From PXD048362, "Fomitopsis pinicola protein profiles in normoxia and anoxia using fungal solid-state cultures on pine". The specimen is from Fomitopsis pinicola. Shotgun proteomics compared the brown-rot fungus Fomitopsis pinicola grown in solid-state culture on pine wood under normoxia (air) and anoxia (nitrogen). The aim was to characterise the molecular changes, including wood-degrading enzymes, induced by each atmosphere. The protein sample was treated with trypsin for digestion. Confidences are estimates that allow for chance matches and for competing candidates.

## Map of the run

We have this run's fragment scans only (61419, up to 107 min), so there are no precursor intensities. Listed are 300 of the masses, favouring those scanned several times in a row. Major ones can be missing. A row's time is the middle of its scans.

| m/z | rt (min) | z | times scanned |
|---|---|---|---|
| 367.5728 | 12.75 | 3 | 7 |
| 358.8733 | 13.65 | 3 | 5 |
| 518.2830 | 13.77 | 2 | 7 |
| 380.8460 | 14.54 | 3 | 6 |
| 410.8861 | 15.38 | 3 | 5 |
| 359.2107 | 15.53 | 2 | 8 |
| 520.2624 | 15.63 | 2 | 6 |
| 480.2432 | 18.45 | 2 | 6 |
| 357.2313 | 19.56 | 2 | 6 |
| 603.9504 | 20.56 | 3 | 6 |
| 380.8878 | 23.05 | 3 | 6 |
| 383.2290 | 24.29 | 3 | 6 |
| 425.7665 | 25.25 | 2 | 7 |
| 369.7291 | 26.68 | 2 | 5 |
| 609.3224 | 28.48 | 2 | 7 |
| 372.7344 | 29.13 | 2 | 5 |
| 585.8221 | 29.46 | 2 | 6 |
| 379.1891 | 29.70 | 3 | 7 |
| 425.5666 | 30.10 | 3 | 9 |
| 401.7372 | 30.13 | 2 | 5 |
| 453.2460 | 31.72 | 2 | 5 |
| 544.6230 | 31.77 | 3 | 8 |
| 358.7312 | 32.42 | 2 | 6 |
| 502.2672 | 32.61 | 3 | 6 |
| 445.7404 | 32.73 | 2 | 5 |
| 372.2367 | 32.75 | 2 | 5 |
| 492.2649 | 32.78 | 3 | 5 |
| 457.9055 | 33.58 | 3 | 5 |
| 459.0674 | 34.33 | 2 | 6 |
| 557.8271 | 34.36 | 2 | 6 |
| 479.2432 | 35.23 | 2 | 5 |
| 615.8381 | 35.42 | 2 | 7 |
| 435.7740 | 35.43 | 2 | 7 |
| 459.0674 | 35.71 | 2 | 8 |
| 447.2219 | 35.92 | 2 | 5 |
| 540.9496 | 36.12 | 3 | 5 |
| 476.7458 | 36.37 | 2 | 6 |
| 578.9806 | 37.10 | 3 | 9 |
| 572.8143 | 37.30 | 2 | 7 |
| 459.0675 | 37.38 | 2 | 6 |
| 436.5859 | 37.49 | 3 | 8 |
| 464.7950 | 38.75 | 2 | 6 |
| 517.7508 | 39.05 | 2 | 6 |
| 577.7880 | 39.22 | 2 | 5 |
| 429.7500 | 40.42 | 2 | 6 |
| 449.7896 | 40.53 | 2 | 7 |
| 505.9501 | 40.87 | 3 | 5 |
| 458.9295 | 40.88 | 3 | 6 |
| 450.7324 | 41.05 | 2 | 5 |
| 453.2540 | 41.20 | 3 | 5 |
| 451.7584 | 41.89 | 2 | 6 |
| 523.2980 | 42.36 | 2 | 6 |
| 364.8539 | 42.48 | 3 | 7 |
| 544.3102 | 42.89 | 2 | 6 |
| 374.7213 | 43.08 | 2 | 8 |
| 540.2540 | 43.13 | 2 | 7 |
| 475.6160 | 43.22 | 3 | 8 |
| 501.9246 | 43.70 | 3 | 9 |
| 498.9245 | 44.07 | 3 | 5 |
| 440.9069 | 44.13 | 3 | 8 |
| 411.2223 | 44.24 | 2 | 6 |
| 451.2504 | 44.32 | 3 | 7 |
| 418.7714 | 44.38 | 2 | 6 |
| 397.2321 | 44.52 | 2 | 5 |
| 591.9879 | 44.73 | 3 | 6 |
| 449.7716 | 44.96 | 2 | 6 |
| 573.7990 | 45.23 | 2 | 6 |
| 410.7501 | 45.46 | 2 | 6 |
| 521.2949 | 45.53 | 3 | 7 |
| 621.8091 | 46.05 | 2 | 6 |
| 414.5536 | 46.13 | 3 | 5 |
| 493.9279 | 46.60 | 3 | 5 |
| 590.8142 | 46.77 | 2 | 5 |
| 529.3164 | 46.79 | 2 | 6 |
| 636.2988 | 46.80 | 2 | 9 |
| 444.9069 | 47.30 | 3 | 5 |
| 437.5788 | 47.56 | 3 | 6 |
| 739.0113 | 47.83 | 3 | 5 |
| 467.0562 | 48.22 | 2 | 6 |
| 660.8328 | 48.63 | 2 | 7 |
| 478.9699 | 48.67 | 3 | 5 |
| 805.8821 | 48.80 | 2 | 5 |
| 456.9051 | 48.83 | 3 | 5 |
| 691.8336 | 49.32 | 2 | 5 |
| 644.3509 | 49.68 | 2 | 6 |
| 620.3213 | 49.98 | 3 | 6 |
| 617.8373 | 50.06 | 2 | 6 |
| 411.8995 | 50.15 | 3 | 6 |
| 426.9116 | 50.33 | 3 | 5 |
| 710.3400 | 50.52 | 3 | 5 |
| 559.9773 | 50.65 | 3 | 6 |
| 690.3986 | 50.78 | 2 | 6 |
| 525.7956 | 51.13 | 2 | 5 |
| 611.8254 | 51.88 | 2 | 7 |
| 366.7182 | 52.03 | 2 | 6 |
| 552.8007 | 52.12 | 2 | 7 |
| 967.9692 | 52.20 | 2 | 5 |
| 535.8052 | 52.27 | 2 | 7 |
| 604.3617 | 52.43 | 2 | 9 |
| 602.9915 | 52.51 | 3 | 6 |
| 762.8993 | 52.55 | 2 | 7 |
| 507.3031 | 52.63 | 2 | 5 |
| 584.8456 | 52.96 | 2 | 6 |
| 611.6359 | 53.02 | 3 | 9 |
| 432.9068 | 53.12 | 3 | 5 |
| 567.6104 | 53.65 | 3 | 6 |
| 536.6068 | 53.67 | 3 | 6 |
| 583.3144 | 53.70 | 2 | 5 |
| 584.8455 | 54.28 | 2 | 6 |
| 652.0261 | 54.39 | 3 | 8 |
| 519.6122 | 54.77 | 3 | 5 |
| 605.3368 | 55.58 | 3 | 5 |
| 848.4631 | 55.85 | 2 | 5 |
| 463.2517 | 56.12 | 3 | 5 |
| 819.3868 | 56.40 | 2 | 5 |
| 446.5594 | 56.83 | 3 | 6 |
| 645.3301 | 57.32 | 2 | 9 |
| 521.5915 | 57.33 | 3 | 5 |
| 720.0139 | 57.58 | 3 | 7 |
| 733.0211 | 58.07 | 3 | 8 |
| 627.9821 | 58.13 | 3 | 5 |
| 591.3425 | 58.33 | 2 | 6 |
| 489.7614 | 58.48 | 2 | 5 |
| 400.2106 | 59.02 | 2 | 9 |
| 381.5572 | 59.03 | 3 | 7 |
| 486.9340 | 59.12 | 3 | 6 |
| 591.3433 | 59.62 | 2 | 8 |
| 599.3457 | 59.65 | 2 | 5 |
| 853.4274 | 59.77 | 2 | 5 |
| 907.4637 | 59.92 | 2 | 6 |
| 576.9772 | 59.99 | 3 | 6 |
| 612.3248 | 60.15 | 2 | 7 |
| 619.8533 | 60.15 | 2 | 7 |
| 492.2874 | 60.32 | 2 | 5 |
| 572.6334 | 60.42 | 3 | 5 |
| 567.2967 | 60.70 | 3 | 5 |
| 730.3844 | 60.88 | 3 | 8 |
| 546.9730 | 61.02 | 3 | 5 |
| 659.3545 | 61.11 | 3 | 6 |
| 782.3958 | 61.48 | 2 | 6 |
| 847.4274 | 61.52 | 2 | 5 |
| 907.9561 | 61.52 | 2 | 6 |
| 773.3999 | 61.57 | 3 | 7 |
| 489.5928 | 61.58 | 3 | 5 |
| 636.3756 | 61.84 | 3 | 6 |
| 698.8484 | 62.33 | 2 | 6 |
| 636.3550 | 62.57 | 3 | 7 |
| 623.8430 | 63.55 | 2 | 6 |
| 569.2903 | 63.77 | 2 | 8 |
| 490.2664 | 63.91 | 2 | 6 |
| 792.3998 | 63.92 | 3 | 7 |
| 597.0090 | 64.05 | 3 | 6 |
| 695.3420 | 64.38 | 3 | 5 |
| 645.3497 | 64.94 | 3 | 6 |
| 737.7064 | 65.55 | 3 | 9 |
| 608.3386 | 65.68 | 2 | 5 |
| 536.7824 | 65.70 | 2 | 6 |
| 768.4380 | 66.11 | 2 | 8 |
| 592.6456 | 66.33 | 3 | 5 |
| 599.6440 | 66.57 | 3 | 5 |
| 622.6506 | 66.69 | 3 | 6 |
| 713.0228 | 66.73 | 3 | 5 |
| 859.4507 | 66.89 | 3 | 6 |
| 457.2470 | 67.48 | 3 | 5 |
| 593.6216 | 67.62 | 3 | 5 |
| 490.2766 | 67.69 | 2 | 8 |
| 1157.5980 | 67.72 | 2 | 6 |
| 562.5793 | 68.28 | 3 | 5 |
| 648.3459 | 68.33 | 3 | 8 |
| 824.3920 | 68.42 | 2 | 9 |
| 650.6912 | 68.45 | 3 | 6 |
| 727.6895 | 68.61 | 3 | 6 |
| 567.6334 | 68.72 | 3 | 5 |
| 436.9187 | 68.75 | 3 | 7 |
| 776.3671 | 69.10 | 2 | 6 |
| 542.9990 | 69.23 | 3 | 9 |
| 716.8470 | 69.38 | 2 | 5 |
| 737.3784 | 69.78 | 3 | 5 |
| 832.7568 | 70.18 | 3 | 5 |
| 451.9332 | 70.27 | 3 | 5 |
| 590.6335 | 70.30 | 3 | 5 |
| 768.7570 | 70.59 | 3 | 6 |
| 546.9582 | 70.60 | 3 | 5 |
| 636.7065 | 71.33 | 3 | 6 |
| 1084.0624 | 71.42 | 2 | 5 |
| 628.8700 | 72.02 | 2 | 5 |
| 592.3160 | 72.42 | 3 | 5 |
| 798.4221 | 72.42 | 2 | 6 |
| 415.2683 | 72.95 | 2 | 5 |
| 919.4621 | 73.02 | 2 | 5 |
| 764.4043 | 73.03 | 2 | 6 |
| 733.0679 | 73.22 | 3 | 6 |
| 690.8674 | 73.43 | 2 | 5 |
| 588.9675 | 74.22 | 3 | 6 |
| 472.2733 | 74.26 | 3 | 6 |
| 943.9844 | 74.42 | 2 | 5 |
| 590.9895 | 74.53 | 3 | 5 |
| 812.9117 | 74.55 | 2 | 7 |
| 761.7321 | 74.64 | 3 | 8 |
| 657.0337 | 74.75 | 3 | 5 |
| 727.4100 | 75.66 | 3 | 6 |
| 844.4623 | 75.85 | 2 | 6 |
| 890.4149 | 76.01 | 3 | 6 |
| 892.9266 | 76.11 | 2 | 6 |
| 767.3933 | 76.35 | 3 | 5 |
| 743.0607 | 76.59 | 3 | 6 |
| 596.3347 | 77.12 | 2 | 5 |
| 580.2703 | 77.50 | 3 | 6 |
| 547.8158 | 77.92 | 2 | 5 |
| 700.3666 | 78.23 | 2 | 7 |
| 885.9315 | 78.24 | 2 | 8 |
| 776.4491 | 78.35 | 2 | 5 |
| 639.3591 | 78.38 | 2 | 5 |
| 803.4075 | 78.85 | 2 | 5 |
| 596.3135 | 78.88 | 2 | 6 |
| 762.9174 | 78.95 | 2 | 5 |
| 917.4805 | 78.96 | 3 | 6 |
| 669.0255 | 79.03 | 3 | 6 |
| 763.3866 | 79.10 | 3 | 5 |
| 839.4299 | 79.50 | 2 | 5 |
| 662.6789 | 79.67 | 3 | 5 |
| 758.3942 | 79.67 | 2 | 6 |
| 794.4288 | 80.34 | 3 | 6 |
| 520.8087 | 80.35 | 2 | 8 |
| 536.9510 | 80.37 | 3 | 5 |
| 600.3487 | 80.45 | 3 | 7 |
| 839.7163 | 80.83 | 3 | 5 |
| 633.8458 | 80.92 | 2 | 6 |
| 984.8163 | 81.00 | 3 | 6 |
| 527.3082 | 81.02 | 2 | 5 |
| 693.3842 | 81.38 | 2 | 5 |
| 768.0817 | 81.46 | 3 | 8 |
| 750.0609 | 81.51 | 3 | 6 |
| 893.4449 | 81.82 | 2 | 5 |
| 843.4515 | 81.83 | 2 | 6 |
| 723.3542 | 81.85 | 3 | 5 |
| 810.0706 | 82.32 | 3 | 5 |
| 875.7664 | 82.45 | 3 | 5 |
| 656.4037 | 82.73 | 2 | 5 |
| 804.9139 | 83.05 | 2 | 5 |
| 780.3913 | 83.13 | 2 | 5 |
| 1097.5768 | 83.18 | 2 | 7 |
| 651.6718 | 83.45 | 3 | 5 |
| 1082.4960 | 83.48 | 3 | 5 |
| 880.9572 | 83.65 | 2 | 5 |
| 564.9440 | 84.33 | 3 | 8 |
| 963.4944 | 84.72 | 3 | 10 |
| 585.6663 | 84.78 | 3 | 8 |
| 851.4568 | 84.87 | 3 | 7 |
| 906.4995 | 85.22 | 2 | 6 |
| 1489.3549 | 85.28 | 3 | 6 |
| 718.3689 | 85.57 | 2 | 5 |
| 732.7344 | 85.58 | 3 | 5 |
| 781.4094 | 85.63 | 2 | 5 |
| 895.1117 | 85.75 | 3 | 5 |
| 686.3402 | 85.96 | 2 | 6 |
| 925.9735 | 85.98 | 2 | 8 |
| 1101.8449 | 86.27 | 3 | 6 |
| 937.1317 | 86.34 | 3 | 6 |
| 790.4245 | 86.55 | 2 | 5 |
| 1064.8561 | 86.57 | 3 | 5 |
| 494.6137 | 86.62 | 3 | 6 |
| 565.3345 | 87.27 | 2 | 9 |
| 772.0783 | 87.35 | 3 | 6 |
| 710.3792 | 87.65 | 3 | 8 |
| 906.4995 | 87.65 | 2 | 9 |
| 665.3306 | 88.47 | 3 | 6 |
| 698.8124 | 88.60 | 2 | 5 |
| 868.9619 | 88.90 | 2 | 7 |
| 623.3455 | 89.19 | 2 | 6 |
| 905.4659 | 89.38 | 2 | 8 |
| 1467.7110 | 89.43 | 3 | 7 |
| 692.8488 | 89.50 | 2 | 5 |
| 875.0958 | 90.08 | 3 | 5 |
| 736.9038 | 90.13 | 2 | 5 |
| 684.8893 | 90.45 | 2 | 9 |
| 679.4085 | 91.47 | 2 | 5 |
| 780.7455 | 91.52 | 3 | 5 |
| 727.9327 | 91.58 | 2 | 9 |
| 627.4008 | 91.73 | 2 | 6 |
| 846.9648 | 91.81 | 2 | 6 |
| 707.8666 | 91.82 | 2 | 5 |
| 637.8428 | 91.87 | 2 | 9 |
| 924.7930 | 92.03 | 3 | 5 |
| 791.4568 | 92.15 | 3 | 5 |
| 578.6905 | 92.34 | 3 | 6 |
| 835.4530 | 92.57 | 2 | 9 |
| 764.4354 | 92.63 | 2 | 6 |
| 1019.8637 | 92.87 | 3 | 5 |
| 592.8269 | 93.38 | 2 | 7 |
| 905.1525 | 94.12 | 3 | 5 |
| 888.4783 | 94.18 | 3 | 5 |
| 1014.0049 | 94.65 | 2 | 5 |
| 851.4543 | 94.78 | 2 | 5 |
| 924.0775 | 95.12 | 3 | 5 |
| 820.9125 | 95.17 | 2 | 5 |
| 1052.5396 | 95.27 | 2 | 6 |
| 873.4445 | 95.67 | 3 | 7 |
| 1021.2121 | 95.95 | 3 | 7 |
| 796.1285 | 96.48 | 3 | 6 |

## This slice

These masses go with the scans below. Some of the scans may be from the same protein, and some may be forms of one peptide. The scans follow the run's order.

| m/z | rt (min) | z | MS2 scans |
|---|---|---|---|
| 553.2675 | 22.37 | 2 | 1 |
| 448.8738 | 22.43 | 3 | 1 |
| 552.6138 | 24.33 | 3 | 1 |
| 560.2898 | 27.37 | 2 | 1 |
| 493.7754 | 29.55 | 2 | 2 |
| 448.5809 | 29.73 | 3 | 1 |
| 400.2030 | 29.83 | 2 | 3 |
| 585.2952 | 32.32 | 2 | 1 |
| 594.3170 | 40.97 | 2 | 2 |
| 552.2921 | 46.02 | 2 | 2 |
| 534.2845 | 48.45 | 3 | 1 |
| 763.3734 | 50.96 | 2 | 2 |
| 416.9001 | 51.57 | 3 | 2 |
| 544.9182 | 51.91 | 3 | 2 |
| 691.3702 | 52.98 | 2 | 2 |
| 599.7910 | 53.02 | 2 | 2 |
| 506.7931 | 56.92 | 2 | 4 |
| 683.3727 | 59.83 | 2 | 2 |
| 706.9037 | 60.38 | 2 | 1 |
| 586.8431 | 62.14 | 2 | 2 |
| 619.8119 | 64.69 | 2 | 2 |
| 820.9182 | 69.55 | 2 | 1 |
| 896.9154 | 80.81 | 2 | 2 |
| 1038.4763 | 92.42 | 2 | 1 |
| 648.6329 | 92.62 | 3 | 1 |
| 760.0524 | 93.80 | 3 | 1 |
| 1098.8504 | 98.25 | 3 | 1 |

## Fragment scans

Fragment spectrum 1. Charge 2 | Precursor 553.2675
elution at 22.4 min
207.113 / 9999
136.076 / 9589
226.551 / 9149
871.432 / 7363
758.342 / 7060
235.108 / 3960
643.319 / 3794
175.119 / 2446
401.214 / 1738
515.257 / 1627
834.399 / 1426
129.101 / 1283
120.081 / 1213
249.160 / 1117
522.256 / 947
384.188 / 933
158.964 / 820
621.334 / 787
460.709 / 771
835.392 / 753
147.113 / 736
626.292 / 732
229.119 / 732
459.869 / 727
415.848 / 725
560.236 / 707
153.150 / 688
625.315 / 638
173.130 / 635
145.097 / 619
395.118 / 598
Peaks accounted for: 175.12 (y1+ +R) | 401.21 (y3+ +PE) | 515.26 (y4+ +N) | 643.32 (y5+ +Q) | 758.34 (y6+ +D) | 871.43 (y7+ +L) | 235.11 (b2+ +AY) | 384.19 (y3-NH3+) | 625.32 (y5-H2O+) | 626.29 (y5-NH3+) | 207.11 (a2+) | 229.12 (internal LD) | 136.08 (imm Y)
First choice: AYLDQNPER
Reliability: near certain, 99%
Protein: Prolyl endopeptidase (FOMPIDRAFT_1035541, S8EF69, Fomitopsis schrenkii)

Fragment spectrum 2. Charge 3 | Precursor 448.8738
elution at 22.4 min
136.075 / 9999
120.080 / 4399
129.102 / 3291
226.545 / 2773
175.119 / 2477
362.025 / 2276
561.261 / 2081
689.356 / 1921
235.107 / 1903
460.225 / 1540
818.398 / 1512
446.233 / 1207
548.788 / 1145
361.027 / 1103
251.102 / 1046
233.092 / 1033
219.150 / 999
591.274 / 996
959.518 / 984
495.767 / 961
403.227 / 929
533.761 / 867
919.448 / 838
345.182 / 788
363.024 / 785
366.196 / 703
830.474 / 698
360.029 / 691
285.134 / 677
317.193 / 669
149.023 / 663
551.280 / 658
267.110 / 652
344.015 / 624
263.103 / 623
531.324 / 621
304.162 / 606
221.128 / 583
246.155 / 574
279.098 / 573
Peaks accounted for: 175.12 (y1+ +R) | 246.16 (y2+ +A) | 317.19 (y3+ +A) | 446.23 (y4+ +E) | 561.26 (y5+ +D) | 689.36 (y6+ +K) | 345.18 (y6++) | 818.40 (y7+ +E) | 919.45 (y8+ +T) | 460.23 (y8++) | 533.76 (y9++ +F) | 591.27 (y10++ +D) | 279.10 (b2+ +YD) | 251.10 (a2+) | 235.11 (internal DF-CO) | 263.10 (internal DF) | 120.08 (imm F) | 136.08 (imm Y)
First choice: YDFTEKDEAAR
Reliability: near certain, 99%
Protein: Prolyl endopeptidase (FOMPIDRAFT_1035541, S8EF69, Fomitopsis schrenkii)
Probably co-isolated: VFHEALDKVER (3+, m/z 448.24): 304.16 (y2+) | 403.23 (y3+) | 531.32 (y4+) | 830.47 (y7+) | 959.52 (y8+)

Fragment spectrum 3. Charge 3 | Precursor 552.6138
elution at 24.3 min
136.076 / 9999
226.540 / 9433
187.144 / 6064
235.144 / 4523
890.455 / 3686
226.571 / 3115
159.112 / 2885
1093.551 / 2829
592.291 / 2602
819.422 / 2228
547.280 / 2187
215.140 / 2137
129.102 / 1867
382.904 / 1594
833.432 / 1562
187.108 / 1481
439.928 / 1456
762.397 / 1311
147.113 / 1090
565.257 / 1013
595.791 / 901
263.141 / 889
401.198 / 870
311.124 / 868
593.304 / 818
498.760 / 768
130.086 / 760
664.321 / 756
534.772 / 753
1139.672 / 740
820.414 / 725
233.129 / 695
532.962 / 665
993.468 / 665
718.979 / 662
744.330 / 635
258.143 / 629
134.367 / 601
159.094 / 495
Peaks accounted for: 147.11 (y1+ +K) | 762.40 (y6+) | 833.43 (y7+ +A) | 498.76 (y8++ +Y) | 1093.55 (y9+ +P) | 547.28 (y9++) | 263.14 (b2+ +VY) | 129.10 (y1-H2O+) | 130.09 (y1-NH3+) | 258.14 (y2-NH3+) | 595.79 (y10-NH3++) | 235.14 (a2+) | 136.08 (imm Y)
First choice: VYSVNPYAEKTEQK
Reliability: very likely, 90%
Protein: DIS3-like exonuclease 2 (FOMPIDRAFT_49092, S8G070, Fomitopsis schrenkii)

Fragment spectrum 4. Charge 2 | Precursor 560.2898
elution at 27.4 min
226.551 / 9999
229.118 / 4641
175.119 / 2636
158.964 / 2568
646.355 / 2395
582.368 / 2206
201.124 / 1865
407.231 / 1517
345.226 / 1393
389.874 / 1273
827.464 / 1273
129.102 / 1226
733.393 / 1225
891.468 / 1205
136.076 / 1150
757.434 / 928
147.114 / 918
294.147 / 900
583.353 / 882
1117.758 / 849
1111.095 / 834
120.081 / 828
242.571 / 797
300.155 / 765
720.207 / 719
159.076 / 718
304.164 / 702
Peaks accounted for: 147.11 (y1+ +K) | 294.15 (y2+ +M(ox)) | 407.23 (y3+ +L) | 646.36 (y6+ +PAA) | 733.39 (y7+ +S) | 891.47 (y9+ +AS) | 229.12 (b2+ +ID) | 300.16 (b3+ +A) | 129.10 (y1-H2O+) | 827.46 (y9-CH4SO+) | 201.12 (a2+)
First choice: IDASSPAALM(ox)K
Reliability: near certain, 99%
Protein: DIS3-like exonuclease 2 (FOMPIDRAFT_49092, S8G070, Fomitopsis schrenkii)

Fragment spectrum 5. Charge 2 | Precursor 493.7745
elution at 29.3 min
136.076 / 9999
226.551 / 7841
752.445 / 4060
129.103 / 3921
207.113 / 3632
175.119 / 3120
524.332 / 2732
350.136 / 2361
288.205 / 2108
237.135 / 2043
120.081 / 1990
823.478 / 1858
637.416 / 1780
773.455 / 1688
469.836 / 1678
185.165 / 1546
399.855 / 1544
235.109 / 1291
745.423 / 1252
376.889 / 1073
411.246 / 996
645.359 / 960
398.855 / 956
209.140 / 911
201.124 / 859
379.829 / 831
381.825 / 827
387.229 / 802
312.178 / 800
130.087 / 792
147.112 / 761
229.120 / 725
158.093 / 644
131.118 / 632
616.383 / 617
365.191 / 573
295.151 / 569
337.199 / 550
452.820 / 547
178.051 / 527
Peaks accounted for: 175.12 (y1+ +R) | 312.18 (y2+ +H) | 411.25 (y3+ +V) | 524.33 (y4+ +L) | 637.42 (y5+ +I) | 752.45 (y6+ +D) | 823.48 (y7+ +A) | 235.11 (b2+ +YA) | 350.14 (b3+ +D) | 158.09 (y1-NH3+) | 295.15 (y2-NH3+) | 207.11 (a2+) | 201.12 (internal DI-CO) | 209.14 (internal VH-CO) | 229.12 (internal DI) | 237.14 (internal VH) | 136.08 (imm Y)
First choice: YADILVHR
Reliability: near certain, 99%
Protein: DIS3-like exonuclease 2 (FOMPIDRAFT_49092, S8G070, Fomitopsis schrenkii)

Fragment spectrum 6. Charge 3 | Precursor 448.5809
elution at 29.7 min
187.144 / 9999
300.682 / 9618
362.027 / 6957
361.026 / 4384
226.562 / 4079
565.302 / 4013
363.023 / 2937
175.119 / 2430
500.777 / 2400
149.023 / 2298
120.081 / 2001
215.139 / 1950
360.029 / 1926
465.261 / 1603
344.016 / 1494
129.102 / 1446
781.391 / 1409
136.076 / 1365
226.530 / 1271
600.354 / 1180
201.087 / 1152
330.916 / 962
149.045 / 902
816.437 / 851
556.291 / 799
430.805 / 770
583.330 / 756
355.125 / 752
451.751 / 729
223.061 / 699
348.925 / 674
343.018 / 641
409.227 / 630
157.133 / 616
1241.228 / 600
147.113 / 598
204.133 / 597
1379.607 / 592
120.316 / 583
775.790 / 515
Peaks accounted for: 175.12 (y1+ +R) | 600.35 (y5+) | 300.68 (y5++) | 816.44 (y7+ +TD) | 465.26 (y8++ +I) | 500.78 (y9++ +A) | 565.30 (y10++ +E) | 215.14 (b2+ +TL) | 583.33 (y5-NH3+) | 556.29 (y10-H2O++) | 187.14 (a2+) | 201.09 (internal EA)
First choice: TLEAITDPTARR
Reliability: near certain, 99%
Protein: DIS3-like exonuclease 2 (FOMPIDRAFT_49092, S8G070, Fomitopsis schrenkii)

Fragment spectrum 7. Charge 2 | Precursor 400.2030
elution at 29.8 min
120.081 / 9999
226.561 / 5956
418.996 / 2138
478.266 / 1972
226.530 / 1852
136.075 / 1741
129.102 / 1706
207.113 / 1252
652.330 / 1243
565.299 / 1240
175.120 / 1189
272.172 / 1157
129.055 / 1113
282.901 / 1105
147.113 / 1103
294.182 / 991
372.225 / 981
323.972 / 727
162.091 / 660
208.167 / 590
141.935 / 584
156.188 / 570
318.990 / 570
Peaks accounted for: 147.11 (y1+ +K) | 294.18 (y2+ +F) | 478.27 (y4+ +PS) | 565.30 (y5+ +S) | 652.33 (y6+ +S) | 129.10 (y1-H2O+) | 207.11 (a2+) | 120.08 (imm F)
First choice: FSSPSFK
Reliability: very likely, 90%
Protein: Prolyl endopeptidase (FOMPIDRAFT_1035541, S8EF69, Fomitopsis schrenkii)

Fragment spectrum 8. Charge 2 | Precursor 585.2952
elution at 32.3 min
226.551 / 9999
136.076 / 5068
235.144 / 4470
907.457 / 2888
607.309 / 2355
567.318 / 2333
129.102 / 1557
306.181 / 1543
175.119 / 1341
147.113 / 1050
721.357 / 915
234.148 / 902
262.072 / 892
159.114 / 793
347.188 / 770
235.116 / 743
Relative to scan 3, this peptide measures about 486.24 Da lighter. The peaks in common include that scan's y1+. Shifted by that mass: that scan's y7+ to 347.19 (y3+ here), y9+ to 607.31 (y5+ here).
Peaks accounted for: 147.11 (y1+ +K) | 347.19 (y3+ +AE) | 607.31 (y5+ +PY) | 721.36 (y6+ +N) | 907.46 (y8+ +SV) | 129.10 (y1-H2O+) | 235.14 (a2+) | 136.08 (imm Y)
First choice: VYSVNPYAEK
Reliability: very likely, 95%
Protein: DIS3-like exonuclease 2 (FOMPIDRAFT_49092, S8G070, Fomitopsis schrenkii)

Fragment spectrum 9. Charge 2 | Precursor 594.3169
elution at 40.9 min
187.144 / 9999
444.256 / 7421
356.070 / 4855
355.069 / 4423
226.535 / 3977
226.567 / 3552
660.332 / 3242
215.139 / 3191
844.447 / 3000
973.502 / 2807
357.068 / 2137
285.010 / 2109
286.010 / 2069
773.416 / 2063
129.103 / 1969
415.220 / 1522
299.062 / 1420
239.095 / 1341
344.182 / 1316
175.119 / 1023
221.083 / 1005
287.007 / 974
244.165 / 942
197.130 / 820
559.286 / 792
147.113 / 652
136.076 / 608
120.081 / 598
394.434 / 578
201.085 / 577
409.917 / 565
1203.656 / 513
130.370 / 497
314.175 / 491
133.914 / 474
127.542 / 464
Against scan 6, this peptide measures about 156.10 Da lighter. Shared peaks include that scan's b2+ and y1+. Moved by the same mass: that scan's y5+ to 444.26 (y4+ here), y7+ to 660.33 (y6+ here).
Peaks accounted for: 175.12 (y1+ +R) | 444.26 (y4+ +PTA) | 559.29 (y5+ +D) | 660.33 (y6+ +T) | 773.42 (y7+ +I) | 844.45 (y8+ +A) | 973.50 (y9+ +E) | 215.14 (b2+ +TL) | 344.18 (b3+ +E) | 415.22 (b4+ +A) | 197.13 (b2-H2O+) | 187.14 (a2+) | 201.09 (internal EA)
First choice: TLEAITDPTAR
Reliability: near certain, 99%
Protein: DIS3-like exonuclease 2 (FOMPIDRAFT_49092, S8G070, Fomitopsis schrenkii)

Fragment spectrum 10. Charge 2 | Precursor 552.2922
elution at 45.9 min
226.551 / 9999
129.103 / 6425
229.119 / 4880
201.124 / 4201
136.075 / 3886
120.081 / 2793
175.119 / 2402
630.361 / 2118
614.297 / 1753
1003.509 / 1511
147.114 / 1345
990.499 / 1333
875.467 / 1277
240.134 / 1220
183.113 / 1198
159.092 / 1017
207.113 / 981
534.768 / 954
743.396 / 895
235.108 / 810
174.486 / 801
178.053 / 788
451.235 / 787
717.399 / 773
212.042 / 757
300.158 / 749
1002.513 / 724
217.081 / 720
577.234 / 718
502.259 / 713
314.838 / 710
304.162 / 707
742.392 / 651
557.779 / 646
Against scan 4, this peptide measures about 16.00 Da lighter. Recurring here: that scan's b2+, b3+ and y1+. Shifted by that mass: that scan's y6+ to 630.36, y7+ to 717.40, y9+ to 875.47.
Peaks accounted for: 147.11 (y1+ +K) | 630.36 (y6+) | 717.40 (y7+ +S) | 875.47 (y9+ +AS) | 990.50 (y10+ +D) | 229.12 (b2+ +ID) | 300.16 (b3+ +A) | 129.10 (y1-H2O+) | 201.12 (a2+) | 240.13 (internal PAA)
First choice: IDASSPAALMK
Reliability: near certain, 99%
Protein: DIS3-like exonuclease 2 (FOMPIDRAFT_49092, S8G070, Fomitopsis schrenkii)
Probably co-isolated: KFDEEPYKYFER (3+, m/z 550.93): 175.12 (y1+) | 304.16 (y2+) | 451.24 (y3+) | 614.30 (y4+) | 742.39 (y5+) | 1002.51 (y7+)

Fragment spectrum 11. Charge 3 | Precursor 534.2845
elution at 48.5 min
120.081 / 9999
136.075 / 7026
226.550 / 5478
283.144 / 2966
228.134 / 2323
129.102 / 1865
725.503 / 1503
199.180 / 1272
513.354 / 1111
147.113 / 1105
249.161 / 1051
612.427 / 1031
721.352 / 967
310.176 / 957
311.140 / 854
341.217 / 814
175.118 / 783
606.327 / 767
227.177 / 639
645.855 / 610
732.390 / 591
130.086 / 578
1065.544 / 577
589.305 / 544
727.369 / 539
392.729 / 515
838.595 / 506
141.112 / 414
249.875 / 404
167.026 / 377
Peaks accounted for: 147.11 (y1+ +K) | 310.18 (y2+ +Y) | 606.33 (y5+ +APQ) | 721.35 (y6+ +D) | 589.31 (y10++) | 645.86 (y11++ +L) | 311.14 (b2+ +FY) | 129.10 (y1-H2O+) | 130.09 (y1-NH3+) | 283.14 (a2+) | 199.18 (internal LL-CO) | 227.18 (internal LL) | 120.08 (imm F) | 136.08 (imm Y)
First choice: FYLLTNKDAPQYK
Reliability: near certain, 99%
Protein: Prolyl endopeptidase (FOMPIDRAFT_1035541, S8EF69, Fomitopsis schrenkii)

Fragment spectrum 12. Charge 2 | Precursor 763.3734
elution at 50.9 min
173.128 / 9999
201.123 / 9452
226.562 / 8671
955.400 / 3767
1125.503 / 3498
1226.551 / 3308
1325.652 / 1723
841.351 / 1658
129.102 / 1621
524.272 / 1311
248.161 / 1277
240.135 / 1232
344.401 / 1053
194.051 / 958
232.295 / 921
Peaks accounted for: 248.16 (y2+ +TK) | 524.27 (y4+ +FE) | 841.35 (y7+ +SDD) | 955.40 (y8+ +N) | 1125.50 (y10+ +GL) | 1226.55 (y11+ +T) | 201.12 (b2+ +TV) | 129.10 (y1-H2O+) | 173.13 (a2+)
First choice: TVVTGLNSDDFETK
Reliability: near certain, 99%
Protein: Prolyl endopeptidase (FOMPIDRAFT_1035541, S8EF69, Fomitopsis schrenkii)

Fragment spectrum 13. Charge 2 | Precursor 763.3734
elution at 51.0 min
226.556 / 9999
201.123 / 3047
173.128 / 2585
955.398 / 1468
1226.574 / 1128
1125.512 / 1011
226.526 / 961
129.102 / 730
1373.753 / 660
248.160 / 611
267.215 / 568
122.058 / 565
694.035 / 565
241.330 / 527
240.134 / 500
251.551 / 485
The same precursor as scan 12 and at about the same time. The peaks in common include that scan's b2+, y2+, y8+ and y10+.
Peaks accounted for: 248.16 (y2+ +TK) | 955.40 (y8+) | 1125.51 (y10+ +GL) | 201.12 (b2+ +TV) | 129.10 (y1-H2O+) | 173.13 (a2+)
First choice: TVVTGLNSDDFETK
Reliability: very likely, 90%
Protein: Prolyl endopeptidase (FOMPIDRAFT_1035541, S8EF69, Fomitopsis schrenkii)

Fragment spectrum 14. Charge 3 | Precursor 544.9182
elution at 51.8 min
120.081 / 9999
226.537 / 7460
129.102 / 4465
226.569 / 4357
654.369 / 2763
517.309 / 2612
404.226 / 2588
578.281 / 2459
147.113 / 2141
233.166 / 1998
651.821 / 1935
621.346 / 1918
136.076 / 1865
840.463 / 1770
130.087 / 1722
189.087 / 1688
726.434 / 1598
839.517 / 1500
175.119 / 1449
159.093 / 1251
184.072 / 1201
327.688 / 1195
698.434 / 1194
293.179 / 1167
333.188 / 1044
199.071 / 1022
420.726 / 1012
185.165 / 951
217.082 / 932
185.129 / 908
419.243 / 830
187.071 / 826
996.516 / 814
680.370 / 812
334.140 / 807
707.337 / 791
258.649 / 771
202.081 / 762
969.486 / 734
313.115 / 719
Peaks accounted for: 175.12 (y1+ +R) | 333.19 (y3+ +GT) | 404.23 (y4+ +A) | 517.31 (y5+ +L) | 654.37 (y6+ +H) | 327.69 (y6++) | 420.73 (y7++ +W) | 969.49 (y8+ +E) | 578.28 (y10++ +GE) | 651.82 (y11++ +F) | 202.08 (b3+ +GGS) | 707.34 (y12-H2O++) | 184.07 (b3-H2O+) | 313.12 (b4-H2O+) | 185.13 (internal LA) | 187.07 (internal GE) | 189.09 (internal SE-CO) | 199.07 (internal SE-H2O) | 217.08 (internal SE) | 334.14 (internal EFG) | 120.08 (imm F) | 159.09 (imm W)
First choice: GGSEFGEEWHLAGTR
Reliability: near certain, 99%
Protein: Prolyl endopeptidase (FOMPIDRAFT_1035541, S8EF69, Fomitopsis schrenkii)

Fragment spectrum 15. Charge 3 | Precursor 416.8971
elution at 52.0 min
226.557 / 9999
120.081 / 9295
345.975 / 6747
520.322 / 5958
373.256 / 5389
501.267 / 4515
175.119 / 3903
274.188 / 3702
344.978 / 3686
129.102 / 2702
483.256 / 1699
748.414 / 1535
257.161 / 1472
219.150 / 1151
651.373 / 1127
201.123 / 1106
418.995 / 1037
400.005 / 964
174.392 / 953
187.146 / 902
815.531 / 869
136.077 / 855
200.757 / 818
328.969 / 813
Peaks accounted for: 175.12 (y1+ +R) | 274.19 (y2+ +V) | 373.26 (y3+ +V) | 520.32 (y4+ +F) | 651.37 (y5+ +M) | 748.41 (y6+ +P) | 501.27 (b5+) | 257.16 (y2-NH3+) | 483.26 (b5-H2O+) | 120.08 (imm F)
First choice: DGTKVPMFVVR
Reliability: near certain, 99%
Protein: Prolyl endopeptidase (FOMPIDRAFT_1035541, S8EF69, Fomitopsis schrenkii)

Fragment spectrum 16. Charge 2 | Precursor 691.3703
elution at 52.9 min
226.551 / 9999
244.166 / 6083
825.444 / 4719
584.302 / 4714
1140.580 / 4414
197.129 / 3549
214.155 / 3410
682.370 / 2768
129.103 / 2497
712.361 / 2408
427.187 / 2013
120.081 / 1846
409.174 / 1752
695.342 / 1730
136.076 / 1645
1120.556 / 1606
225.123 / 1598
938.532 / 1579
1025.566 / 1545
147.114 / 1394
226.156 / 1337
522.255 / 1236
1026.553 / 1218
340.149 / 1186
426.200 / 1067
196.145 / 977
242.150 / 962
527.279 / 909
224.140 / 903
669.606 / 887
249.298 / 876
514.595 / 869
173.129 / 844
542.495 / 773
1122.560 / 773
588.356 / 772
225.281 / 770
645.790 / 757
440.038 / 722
Peaks accounted for: 147.11 (y1+ +K) | 244.17 (y2+ +P) | 527.28 (y5+ +GPE) | 584.30 (y6+ +G) | 712.36 (y7+ +Q) | 825.44 (y8+ +L) | 938.53 (y9+ +I) | 1025.57 (y10+ +S) | 1140.58 (y11+ +D) | 242.15 (b2+ +QL) | 129.10 (y1-H2O+) | 226.16 (y2-H2O+) | 695.34 (y7-NH3+) | 224.14 (b2-H2O+) | 225.12 (b2-NH3+) | 340.15 (b3-NH3+) | 426.20 (b4-H2O+) | 427.19 (b4-NH3+) | 1120.56 (b11-H2O+) | 214.16 (a2+) | 682.37 (precursor-H2O++)
First choice: QLDSILQGGPEPK
Reliability: near certain, 99%
Protein: DIS3-like exonuclease 2 (FOMPIDRAFT_49092, S8G070, Fomitopsis schrenkii)

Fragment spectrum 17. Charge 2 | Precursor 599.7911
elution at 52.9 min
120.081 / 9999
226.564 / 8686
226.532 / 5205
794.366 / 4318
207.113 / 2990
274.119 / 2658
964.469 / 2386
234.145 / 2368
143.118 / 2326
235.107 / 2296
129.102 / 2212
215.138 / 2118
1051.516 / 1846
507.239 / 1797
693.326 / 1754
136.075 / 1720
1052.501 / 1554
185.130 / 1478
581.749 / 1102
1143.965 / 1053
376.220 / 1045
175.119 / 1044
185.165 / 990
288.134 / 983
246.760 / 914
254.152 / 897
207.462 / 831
Peaks accounted for: 234.15 (y2+ +SK) | 507.24 (y5+ +SAD) | 693.33 (y6+ +W) | 794.37 (y7+ +T) | 964.47 (y9+ +GI) | 1051.52 (y10+ +S) | 235.11 (b2+ +FS) | 129.10 (y1-H2O+) | 274.12 (b3-H2O+) | 207.11 (a2+) | 215.14 (internal IT) | 288.13 (internal TW) | 120.08 (imm F)
First choice: FSGITWSADSK
Reliability: near certain, 99%
Protein: Prolyl endopeptidase (FOMPIDRAFT_1035541, S8EF69, Fomitopsis schrenkii)

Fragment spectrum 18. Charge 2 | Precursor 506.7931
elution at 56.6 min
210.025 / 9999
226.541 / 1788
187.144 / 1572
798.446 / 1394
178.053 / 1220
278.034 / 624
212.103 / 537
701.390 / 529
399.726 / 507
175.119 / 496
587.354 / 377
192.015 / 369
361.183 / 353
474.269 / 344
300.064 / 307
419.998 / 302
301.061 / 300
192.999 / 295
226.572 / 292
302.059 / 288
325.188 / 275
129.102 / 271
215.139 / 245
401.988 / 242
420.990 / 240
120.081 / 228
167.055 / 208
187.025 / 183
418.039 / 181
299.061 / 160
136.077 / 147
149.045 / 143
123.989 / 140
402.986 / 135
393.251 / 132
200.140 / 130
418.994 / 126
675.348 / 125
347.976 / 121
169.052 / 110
Peaks accounted for: 175.12 (y1+ +R) | 361.18 (y3+ +AD) | 474.27 (y4+ +L) | 587.35 (y5+ +L) | 701.39 (y6+ +N) | 798.45 (y7+ +P) | 399.73 (y7++) | 215.14 (b2+ +TI) | 187.14 (a2+) | 325.19 (internal IPN)
First choice: TIPNLLADR
Reliability: near certain, 99%
Protein: MFS general substrate transporter (DAEQUDRAFT_733922, A0A165KNA3, Daedalea quercina)

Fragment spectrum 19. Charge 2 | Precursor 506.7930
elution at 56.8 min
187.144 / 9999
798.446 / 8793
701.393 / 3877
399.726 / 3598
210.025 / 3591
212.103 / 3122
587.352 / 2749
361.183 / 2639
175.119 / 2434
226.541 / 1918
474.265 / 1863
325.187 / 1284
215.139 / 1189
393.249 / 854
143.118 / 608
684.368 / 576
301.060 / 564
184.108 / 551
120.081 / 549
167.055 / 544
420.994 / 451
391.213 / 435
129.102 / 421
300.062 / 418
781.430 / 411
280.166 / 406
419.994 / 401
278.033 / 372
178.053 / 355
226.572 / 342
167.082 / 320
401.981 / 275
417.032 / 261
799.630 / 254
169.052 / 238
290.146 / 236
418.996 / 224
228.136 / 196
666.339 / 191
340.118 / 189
The same precursor as scan 18 and at about the same time. The peaks in common include that scan's b2+, y1+, y3+, y4+, y5+, y6+, y7+ and y7++.
Peaks accounted for: 175.12 (y1+ +R) | 290.15 (y2+ +D) | 361.18 (y3+ +A) | 474.27 (y4+ +L) | 587.35 (y5+ +L) | 701.39 (y6+ +N) | 798.45 (y7+ +P) | 399.73 (y7++) | 215.14 (b2+ +TI) | 684.37 (y6-NH3+) | 391.21 (y7-NH3++) | 187.14 (a2+) | 184.11 (internal PN-CO) | 212.10 (internal PN) | 228.14 (internal NL) | 325.19 (internal IPN)
First choice: TIPNLLADR
Reliability: near certain, 99%
Protein: MFS general substrate transporter (DAEQUDRAFT_733922, A0A165KNA3, Daedalea quercina)

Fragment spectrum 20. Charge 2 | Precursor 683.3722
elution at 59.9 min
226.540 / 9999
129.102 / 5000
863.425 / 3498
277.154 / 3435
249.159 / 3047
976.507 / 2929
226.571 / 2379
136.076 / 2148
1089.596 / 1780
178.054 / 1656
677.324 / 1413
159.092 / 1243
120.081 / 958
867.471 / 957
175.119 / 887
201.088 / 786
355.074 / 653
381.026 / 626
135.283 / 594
Peaks accounted for: 175.12 (y1+ +R) | 677.32 (y6+) | 863.43 (y8+ +SV) | 976.51 (y9+ +L) | 1089.60 (y10+ +I) | 277.15 (b2+ +YL) | 249.16 (a2+) | 136.08 (imm Y)
First choice: YLILSVSQDTAR
Reliability: very likely, 90%
Protein: Prolyl endopeptidase (FOMPIDRAFT_1035541, S8EF69, Fomitopsis schrenkii)

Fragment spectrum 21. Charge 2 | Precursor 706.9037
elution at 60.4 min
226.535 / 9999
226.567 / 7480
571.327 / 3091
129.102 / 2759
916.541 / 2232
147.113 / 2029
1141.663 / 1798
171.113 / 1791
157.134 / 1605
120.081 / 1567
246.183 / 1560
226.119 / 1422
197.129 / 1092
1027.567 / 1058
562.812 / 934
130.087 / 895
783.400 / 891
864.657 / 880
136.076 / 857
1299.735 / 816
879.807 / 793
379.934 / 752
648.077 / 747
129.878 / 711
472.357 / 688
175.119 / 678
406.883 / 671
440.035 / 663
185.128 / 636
Peaks accounted for: 147.11 (y1+ +K) | 246.18 (y2+ +V) | 472.36 (y4+ +LI) | 916.54 (y8+) | 1141.66 (y10+ +PQ) | 571.33 (y10++) | 1299.74 (y12+ +GT) | 171.11 (b2+ +IG) | 129.10 (y1-H2O+) | 130.09 (y1-NH3+) | 1027.57 (y9-NH3+) | 562.81 (y10-NH3++)
First choice: IGTPQSEDILIVK
Reliability: near certain, 99%
Protein: Prolyl endopeptidase (FOMPIDRAFT_1035541, S8EF69, Fomitopsis schrenkii)

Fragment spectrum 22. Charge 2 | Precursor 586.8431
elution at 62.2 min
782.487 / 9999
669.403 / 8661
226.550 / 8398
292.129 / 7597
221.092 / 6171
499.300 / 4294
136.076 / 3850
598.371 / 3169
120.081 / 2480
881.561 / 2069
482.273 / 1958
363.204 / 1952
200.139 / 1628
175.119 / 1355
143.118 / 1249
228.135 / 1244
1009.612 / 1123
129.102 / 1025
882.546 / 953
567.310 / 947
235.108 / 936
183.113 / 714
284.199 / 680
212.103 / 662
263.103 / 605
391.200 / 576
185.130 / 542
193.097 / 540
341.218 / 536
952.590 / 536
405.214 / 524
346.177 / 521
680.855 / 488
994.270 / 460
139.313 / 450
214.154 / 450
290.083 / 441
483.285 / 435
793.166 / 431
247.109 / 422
Peaks accounted for: 175.12 (y1+ +R) | 499.30 (y4+ +PNI) | 598.37 (y5+ +V) | 669.40 (y6+ +A) | 782.49 (y7+ +L) | 881.56 (y8+ +V) | 952.59 (y9+ +A) | 1009.61 (y10+ +G) | 221.09 (b2+ +YG) | 292.13 (b3+ +A) | 391.20 (b4+ +V) | 482.27 (y4-NH3+) | 193.10 (a2+) | 363.20 (a4+) | 185.13 (internal LA) | 200.14 (internal NI-CO) | 212.10 (internal PN) | 228.14 (internal NI) | 284.20 (internal AVL) | 341.22 (internal GAVL) | 136.08 (imm Y)
First choice: YGAVLAVPNIR
Reliability: near certain, 99%
Protein: Prolyl endopeptidase (FOMPIDRAFT_1035541, S8EF69, Fomitopsis schrenkii)

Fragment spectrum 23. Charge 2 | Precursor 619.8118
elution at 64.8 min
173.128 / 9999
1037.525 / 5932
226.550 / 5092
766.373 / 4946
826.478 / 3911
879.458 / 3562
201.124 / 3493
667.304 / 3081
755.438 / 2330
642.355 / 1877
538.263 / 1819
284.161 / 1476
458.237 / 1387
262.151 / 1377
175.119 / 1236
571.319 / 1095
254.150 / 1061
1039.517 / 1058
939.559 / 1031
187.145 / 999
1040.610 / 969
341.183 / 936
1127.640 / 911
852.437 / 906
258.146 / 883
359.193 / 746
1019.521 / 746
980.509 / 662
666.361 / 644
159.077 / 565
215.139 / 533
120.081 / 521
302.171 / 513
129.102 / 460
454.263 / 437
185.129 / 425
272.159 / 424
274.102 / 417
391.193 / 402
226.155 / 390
Peaks accounted for: 175.12 (y1+ +R) | 262.15 (y2+ +S) | 666.36 (y6+) | 852.44 (y7+ +W) | 274.10 (b3+ +SGE)
First choice: SGELWAYGISR
Reliability: very likely, 90%
Protein: Prolyl endopeptidase (FOMPIDRAFT_1035541, S8EF69, Fomitopsis schrenkii)
Probably co-isolated: SLGTLVEFESR (2+, m/z 619.32): 201.12 (b2+) | 258.15 (b3+) | 359.19 (b4+) | 391.19 (y3+) | 538.26 (y4+) | 667.30 (y5+) | 766.37 (y6+) | 879.46 (y7+) | 980.51 (y8+) | 1037.53 (y9+)

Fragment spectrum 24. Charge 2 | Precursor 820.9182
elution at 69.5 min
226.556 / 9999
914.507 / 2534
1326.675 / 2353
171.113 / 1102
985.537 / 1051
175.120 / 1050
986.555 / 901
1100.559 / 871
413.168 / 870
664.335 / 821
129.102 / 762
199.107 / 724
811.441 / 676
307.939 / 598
Peaks accounted for: 175.12 (y1+ +R) | 914.51 (y7+) | 985.54 (y8+ +A) | 1100.56 (y9+ +D) | 1326.68 (y11+ +PE) | 171.11 (b2+ +VA) | 413.17 (internal PEDA)
First choice: VAGSPEDAPLWTIER
Reliability: very likely, 90%
Protein: pyridoxal 5'-phosphate synthase (FOMPIDRAFT_1111793, S8EM71, Fomitopsis schrenkii)

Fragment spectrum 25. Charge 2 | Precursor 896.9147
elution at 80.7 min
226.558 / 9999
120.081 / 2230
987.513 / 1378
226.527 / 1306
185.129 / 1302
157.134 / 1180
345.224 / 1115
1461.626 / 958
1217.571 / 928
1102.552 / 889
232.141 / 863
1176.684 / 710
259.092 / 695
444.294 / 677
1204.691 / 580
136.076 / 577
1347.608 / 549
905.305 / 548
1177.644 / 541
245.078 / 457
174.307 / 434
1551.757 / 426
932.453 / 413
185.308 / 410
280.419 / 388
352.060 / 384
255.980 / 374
Peaks accounted for: 232.14 (y2+ +GR) | 345.22 (y3+ +L) | 444.29 (y4+ +V) | 987.51 (y9+) | 1217.57 (y11+ +DD) | 1461.63 (y13+ +DE) | 185.13 (b2+ +AL) | 157.13 (a2+) | 120.08 (imm F)
First choice: ALFDEDDGEDEIVLGR
Reliability: near certain, 99%
Protein: DIS3-like exonuclease 2 (FOMPIDRAFT_49092, S8G070, Fomitopsis schrenkii)

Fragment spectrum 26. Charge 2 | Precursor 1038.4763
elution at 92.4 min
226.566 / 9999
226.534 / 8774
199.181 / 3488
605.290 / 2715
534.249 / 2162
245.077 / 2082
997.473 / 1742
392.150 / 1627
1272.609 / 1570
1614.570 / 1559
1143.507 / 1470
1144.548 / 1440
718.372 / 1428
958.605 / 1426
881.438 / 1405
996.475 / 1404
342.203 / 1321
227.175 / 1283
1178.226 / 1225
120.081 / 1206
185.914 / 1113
Peaks accounted for: 534.25 (y5+) | 605.29 (y6+ +A) | 718.37 (y7+ +I) | 881.44 (y8+ +Y) | 996.48 (y9+ +D) | 227.18 (b2+ +LI) | 342.20 (b3+ +D) | 199.18 (a2+) | 120.08 (imm F) | 997.47 (y9+ M+1)
First choice: LIDEFDAEFDYIANDGTK
Reliability: very likely, 90%
Protein: Prolyl endopeptidase (FOMPIDRAFT_1035541, S8EF69, Fomitopsis schrenkii)

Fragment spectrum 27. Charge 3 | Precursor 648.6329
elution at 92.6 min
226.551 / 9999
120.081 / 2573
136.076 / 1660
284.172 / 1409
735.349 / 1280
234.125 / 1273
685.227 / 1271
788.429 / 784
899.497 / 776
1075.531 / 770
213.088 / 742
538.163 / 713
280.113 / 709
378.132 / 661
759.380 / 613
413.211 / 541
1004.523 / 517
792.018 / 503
Peaks accounted for: 284.17 (y2+ +HK) | 413.21 (y3+ +E) | 788.43 (y6+ +YLV) | 1004.52 (y8+ +SE) | 1075.53 (y9+ +A) | 538.16 (b4+) | 685.23 (b5+ +F) | 280.11 (a2+) | 120.08 (imm F) | 136.08 (imm Y)
First choice: C(cam)FDDFIAASEYLVEHK
Reliability: very likely, 90%
Protein: Prolyl endopeptidase (FOMPIDRAFT_1035541, S8EF69, Fomitopsis schrenkii)

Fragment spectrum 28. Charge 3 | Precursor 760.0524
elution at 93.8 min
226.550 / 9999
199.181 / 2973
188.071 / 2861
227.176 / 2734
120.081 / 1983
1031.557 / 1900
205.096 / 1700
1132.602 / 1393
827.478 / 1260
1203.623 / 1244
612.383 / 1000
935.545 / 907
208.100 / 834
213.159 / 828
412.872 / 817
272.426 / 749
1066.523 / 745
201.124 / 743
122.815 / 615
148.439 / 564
Peaks accounted for: 612.38 (y6+) | 827.48 (y8+ +TN) | 1031.56 (y10+ +GF) | 1132.60 (y11+ +T) | 1066.52 (y19-NH3++) | 120.08 (imm F)
First choice: EHSWFFAQLTGFTNPGIVAR
Reliability: toss-up, 60%
Lower-ranked matches: something unlisted (toss-up, 40%)
Protein: Prolyl endopeptidase (FOMPIDRAFT_1035541, S8EF69, Fomitopsis schrenkii), if the peptide is right

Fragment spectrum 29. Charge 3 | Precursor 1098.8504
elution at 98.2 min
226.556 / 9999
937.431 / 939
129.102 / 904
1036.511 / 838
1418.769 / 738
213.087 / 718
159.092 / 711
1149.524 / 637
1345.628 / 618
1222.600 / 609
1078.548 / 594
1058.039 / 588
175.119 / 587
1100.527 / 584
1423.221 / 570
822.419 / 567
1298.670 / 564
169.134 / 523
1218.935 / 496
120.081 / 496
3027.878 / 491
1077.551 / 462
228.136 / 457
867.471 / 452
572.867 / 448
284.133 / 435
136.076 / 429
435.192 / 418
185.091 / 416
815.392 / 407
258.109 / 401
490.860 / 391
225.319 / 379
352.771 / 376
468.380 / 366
Peaks accounted for: 175.12 (y1+ +R) | 822.42 (y7+) | 937.43 (y8+ +D) | 1036.51 (y9+ +V) | 1222.60 (y10+ +W) | 169.13 (a2+) | 120.08 (imm F) | 136.08 (imm Y) | 159.09 (imm W)
First choice: VPDPYQWLEQNSKETEQWVDAQEAFTR
Reliability: toss-up, 60%
Lower-ranked matches: something unlisted (toss-up, 40%)
Protein: Prolyl endopeptidase (FOMPIDRAFT_1035541, S8EF69, Fomitopsis schrenkii), if the peptide is right

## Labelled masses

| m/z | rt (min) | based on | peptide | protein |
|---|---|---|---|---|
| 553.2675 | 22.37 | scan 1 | AYLDQNPER | Prolyl endopeptidase (S8EF69) |
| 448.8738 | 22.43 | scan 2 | YDFTEKDEAAR | Prolyl endopeptidase (S8EF69) |
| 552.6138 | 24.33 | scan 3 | VYSVNPYAEKTEQK | DIS3-like exonuclease 2 (S8G070) |
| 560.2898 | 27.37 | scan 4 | IDASSPAALM(ox)K | DIS3-like exonuclease 2 (S8G070) |
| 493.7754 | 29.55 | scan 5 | YADILVHR | DIS3-like exonuclease 2 (S8G070) |
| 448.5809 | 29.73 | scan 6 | TLEAITDPTARR | DIS3-like exonuclease 2 (S8G070) |
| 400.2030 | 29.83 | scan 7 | FSSPSFK | Prolyl endopeptidase (S8EF69) |
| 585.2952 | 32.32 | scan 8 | VYSVNPYAEK | DIS3-like exonuclease 2 (S8G070) |
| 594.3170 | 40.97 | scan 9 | TLEAITDPTAR | DIS3-like exonuclease 2 (S8G070) |
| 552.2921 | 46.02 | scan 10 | IDASSPAALMK | DIS3-like exonuclease 2 (S8G070) |
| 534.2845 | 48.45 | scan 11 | FYLLTNKDAPQYK | Prolyl endopeptidase (S8EF69) |
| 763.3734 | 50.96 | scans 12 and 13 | TVVTGLNSDDFETK | Prolyl endopeptidase (S8EF69) |
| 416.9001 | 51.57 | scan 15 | DGTKVPMFVVR | Prolyl endopeptidase (S8EF69) |
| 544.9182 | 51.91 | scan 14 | GGSEFGEEWHLAGTR | Prolyl endopeptidase (S8EF69) |
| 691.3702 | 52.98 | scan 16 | QLDSILQGGPEPK | DIS3-like exonuclease 2 (S8G070) |
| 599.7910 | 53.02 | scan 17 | FSGITWSADSK | Prolyl endopeptidase (S8EF69) |
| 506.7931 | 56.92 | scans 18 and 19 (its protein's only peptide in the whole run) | TIPNLLADR | MFS general substrate transporter (A0A165KNA3) (rests on one peptide) |
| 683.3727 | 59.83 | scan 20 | YLILSVSQDTAR | Prolyl endopeptidase (S8EF69) |
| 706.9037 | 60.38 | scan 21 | IGTPQSEDILIVK | Prolyl endopeptidase (S8EF69) |
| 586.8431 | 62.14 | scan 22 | YGAVLAVPNIR | Prolyl endopeptidase (S8EF69) |
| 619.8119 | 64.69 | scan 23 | SGELWAYGISR | Prolyl endopeptidase (S8EF69) |
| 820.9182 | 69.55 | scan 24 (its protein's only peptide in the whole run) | VAGSPEDAPLWTIER | pyridoxal 5'-phosphate synthase (S8EM71) (rests on one peptide) |
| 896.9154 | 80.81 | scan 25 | ALFDEDDGEDEIVLGR | DIS3-like exonuclease 2 (S8G070) |
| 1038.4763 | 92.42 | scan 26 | LIDEFDAEFDYIANDGTK | Prolyl endopeptidase (S8EF69) |
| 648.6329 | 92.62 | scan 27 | C(cam)FDDFIAASEYLVEHK | Prolyl endopeptidase (S8EF69) |
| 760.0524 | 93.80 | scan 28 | EHSWFFAQLTGFTNPGIVAR (uncertain) | Prolyl endopeptidase (S8EF69), if the peptide is right |
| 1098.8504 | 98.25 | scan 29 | VPDPYQWLEQNSKETEQWVDAQEAFTR (uncertain) | Prolyl endopeptidase (S8EF69), if the peptide is right |

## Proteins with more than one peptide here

- Scans 1, 2, 7, 11, 12, 13, 14, 15, 17, 20, 21, 22, 23, 26 and 27: 14 peptides of Prolyl endopeptidase (FOMPIDRAFT_1035541, S8EF69, Fomitopsis schrenkii). These scans cover residues 61-69, 85-91, 154-164, 207-217, 255-267, 287-298, 321-351, 449-459, 466-479, 487-497, 536-561 and 567-582 of its 746 residues. Scans 28 and 29 may belong here too.
- Scans 3, 4, 5, 6, 8, 9, 10, 16 and 25: 8 peptides of DIS3-like exonuclease 2 (FOMPIDRAFT_49092, S8G070, Fomitopsis schrenkii). These scans cover residues 817-839, 885-905, 1047-1062 and 1125-1138 of its 1138 residues.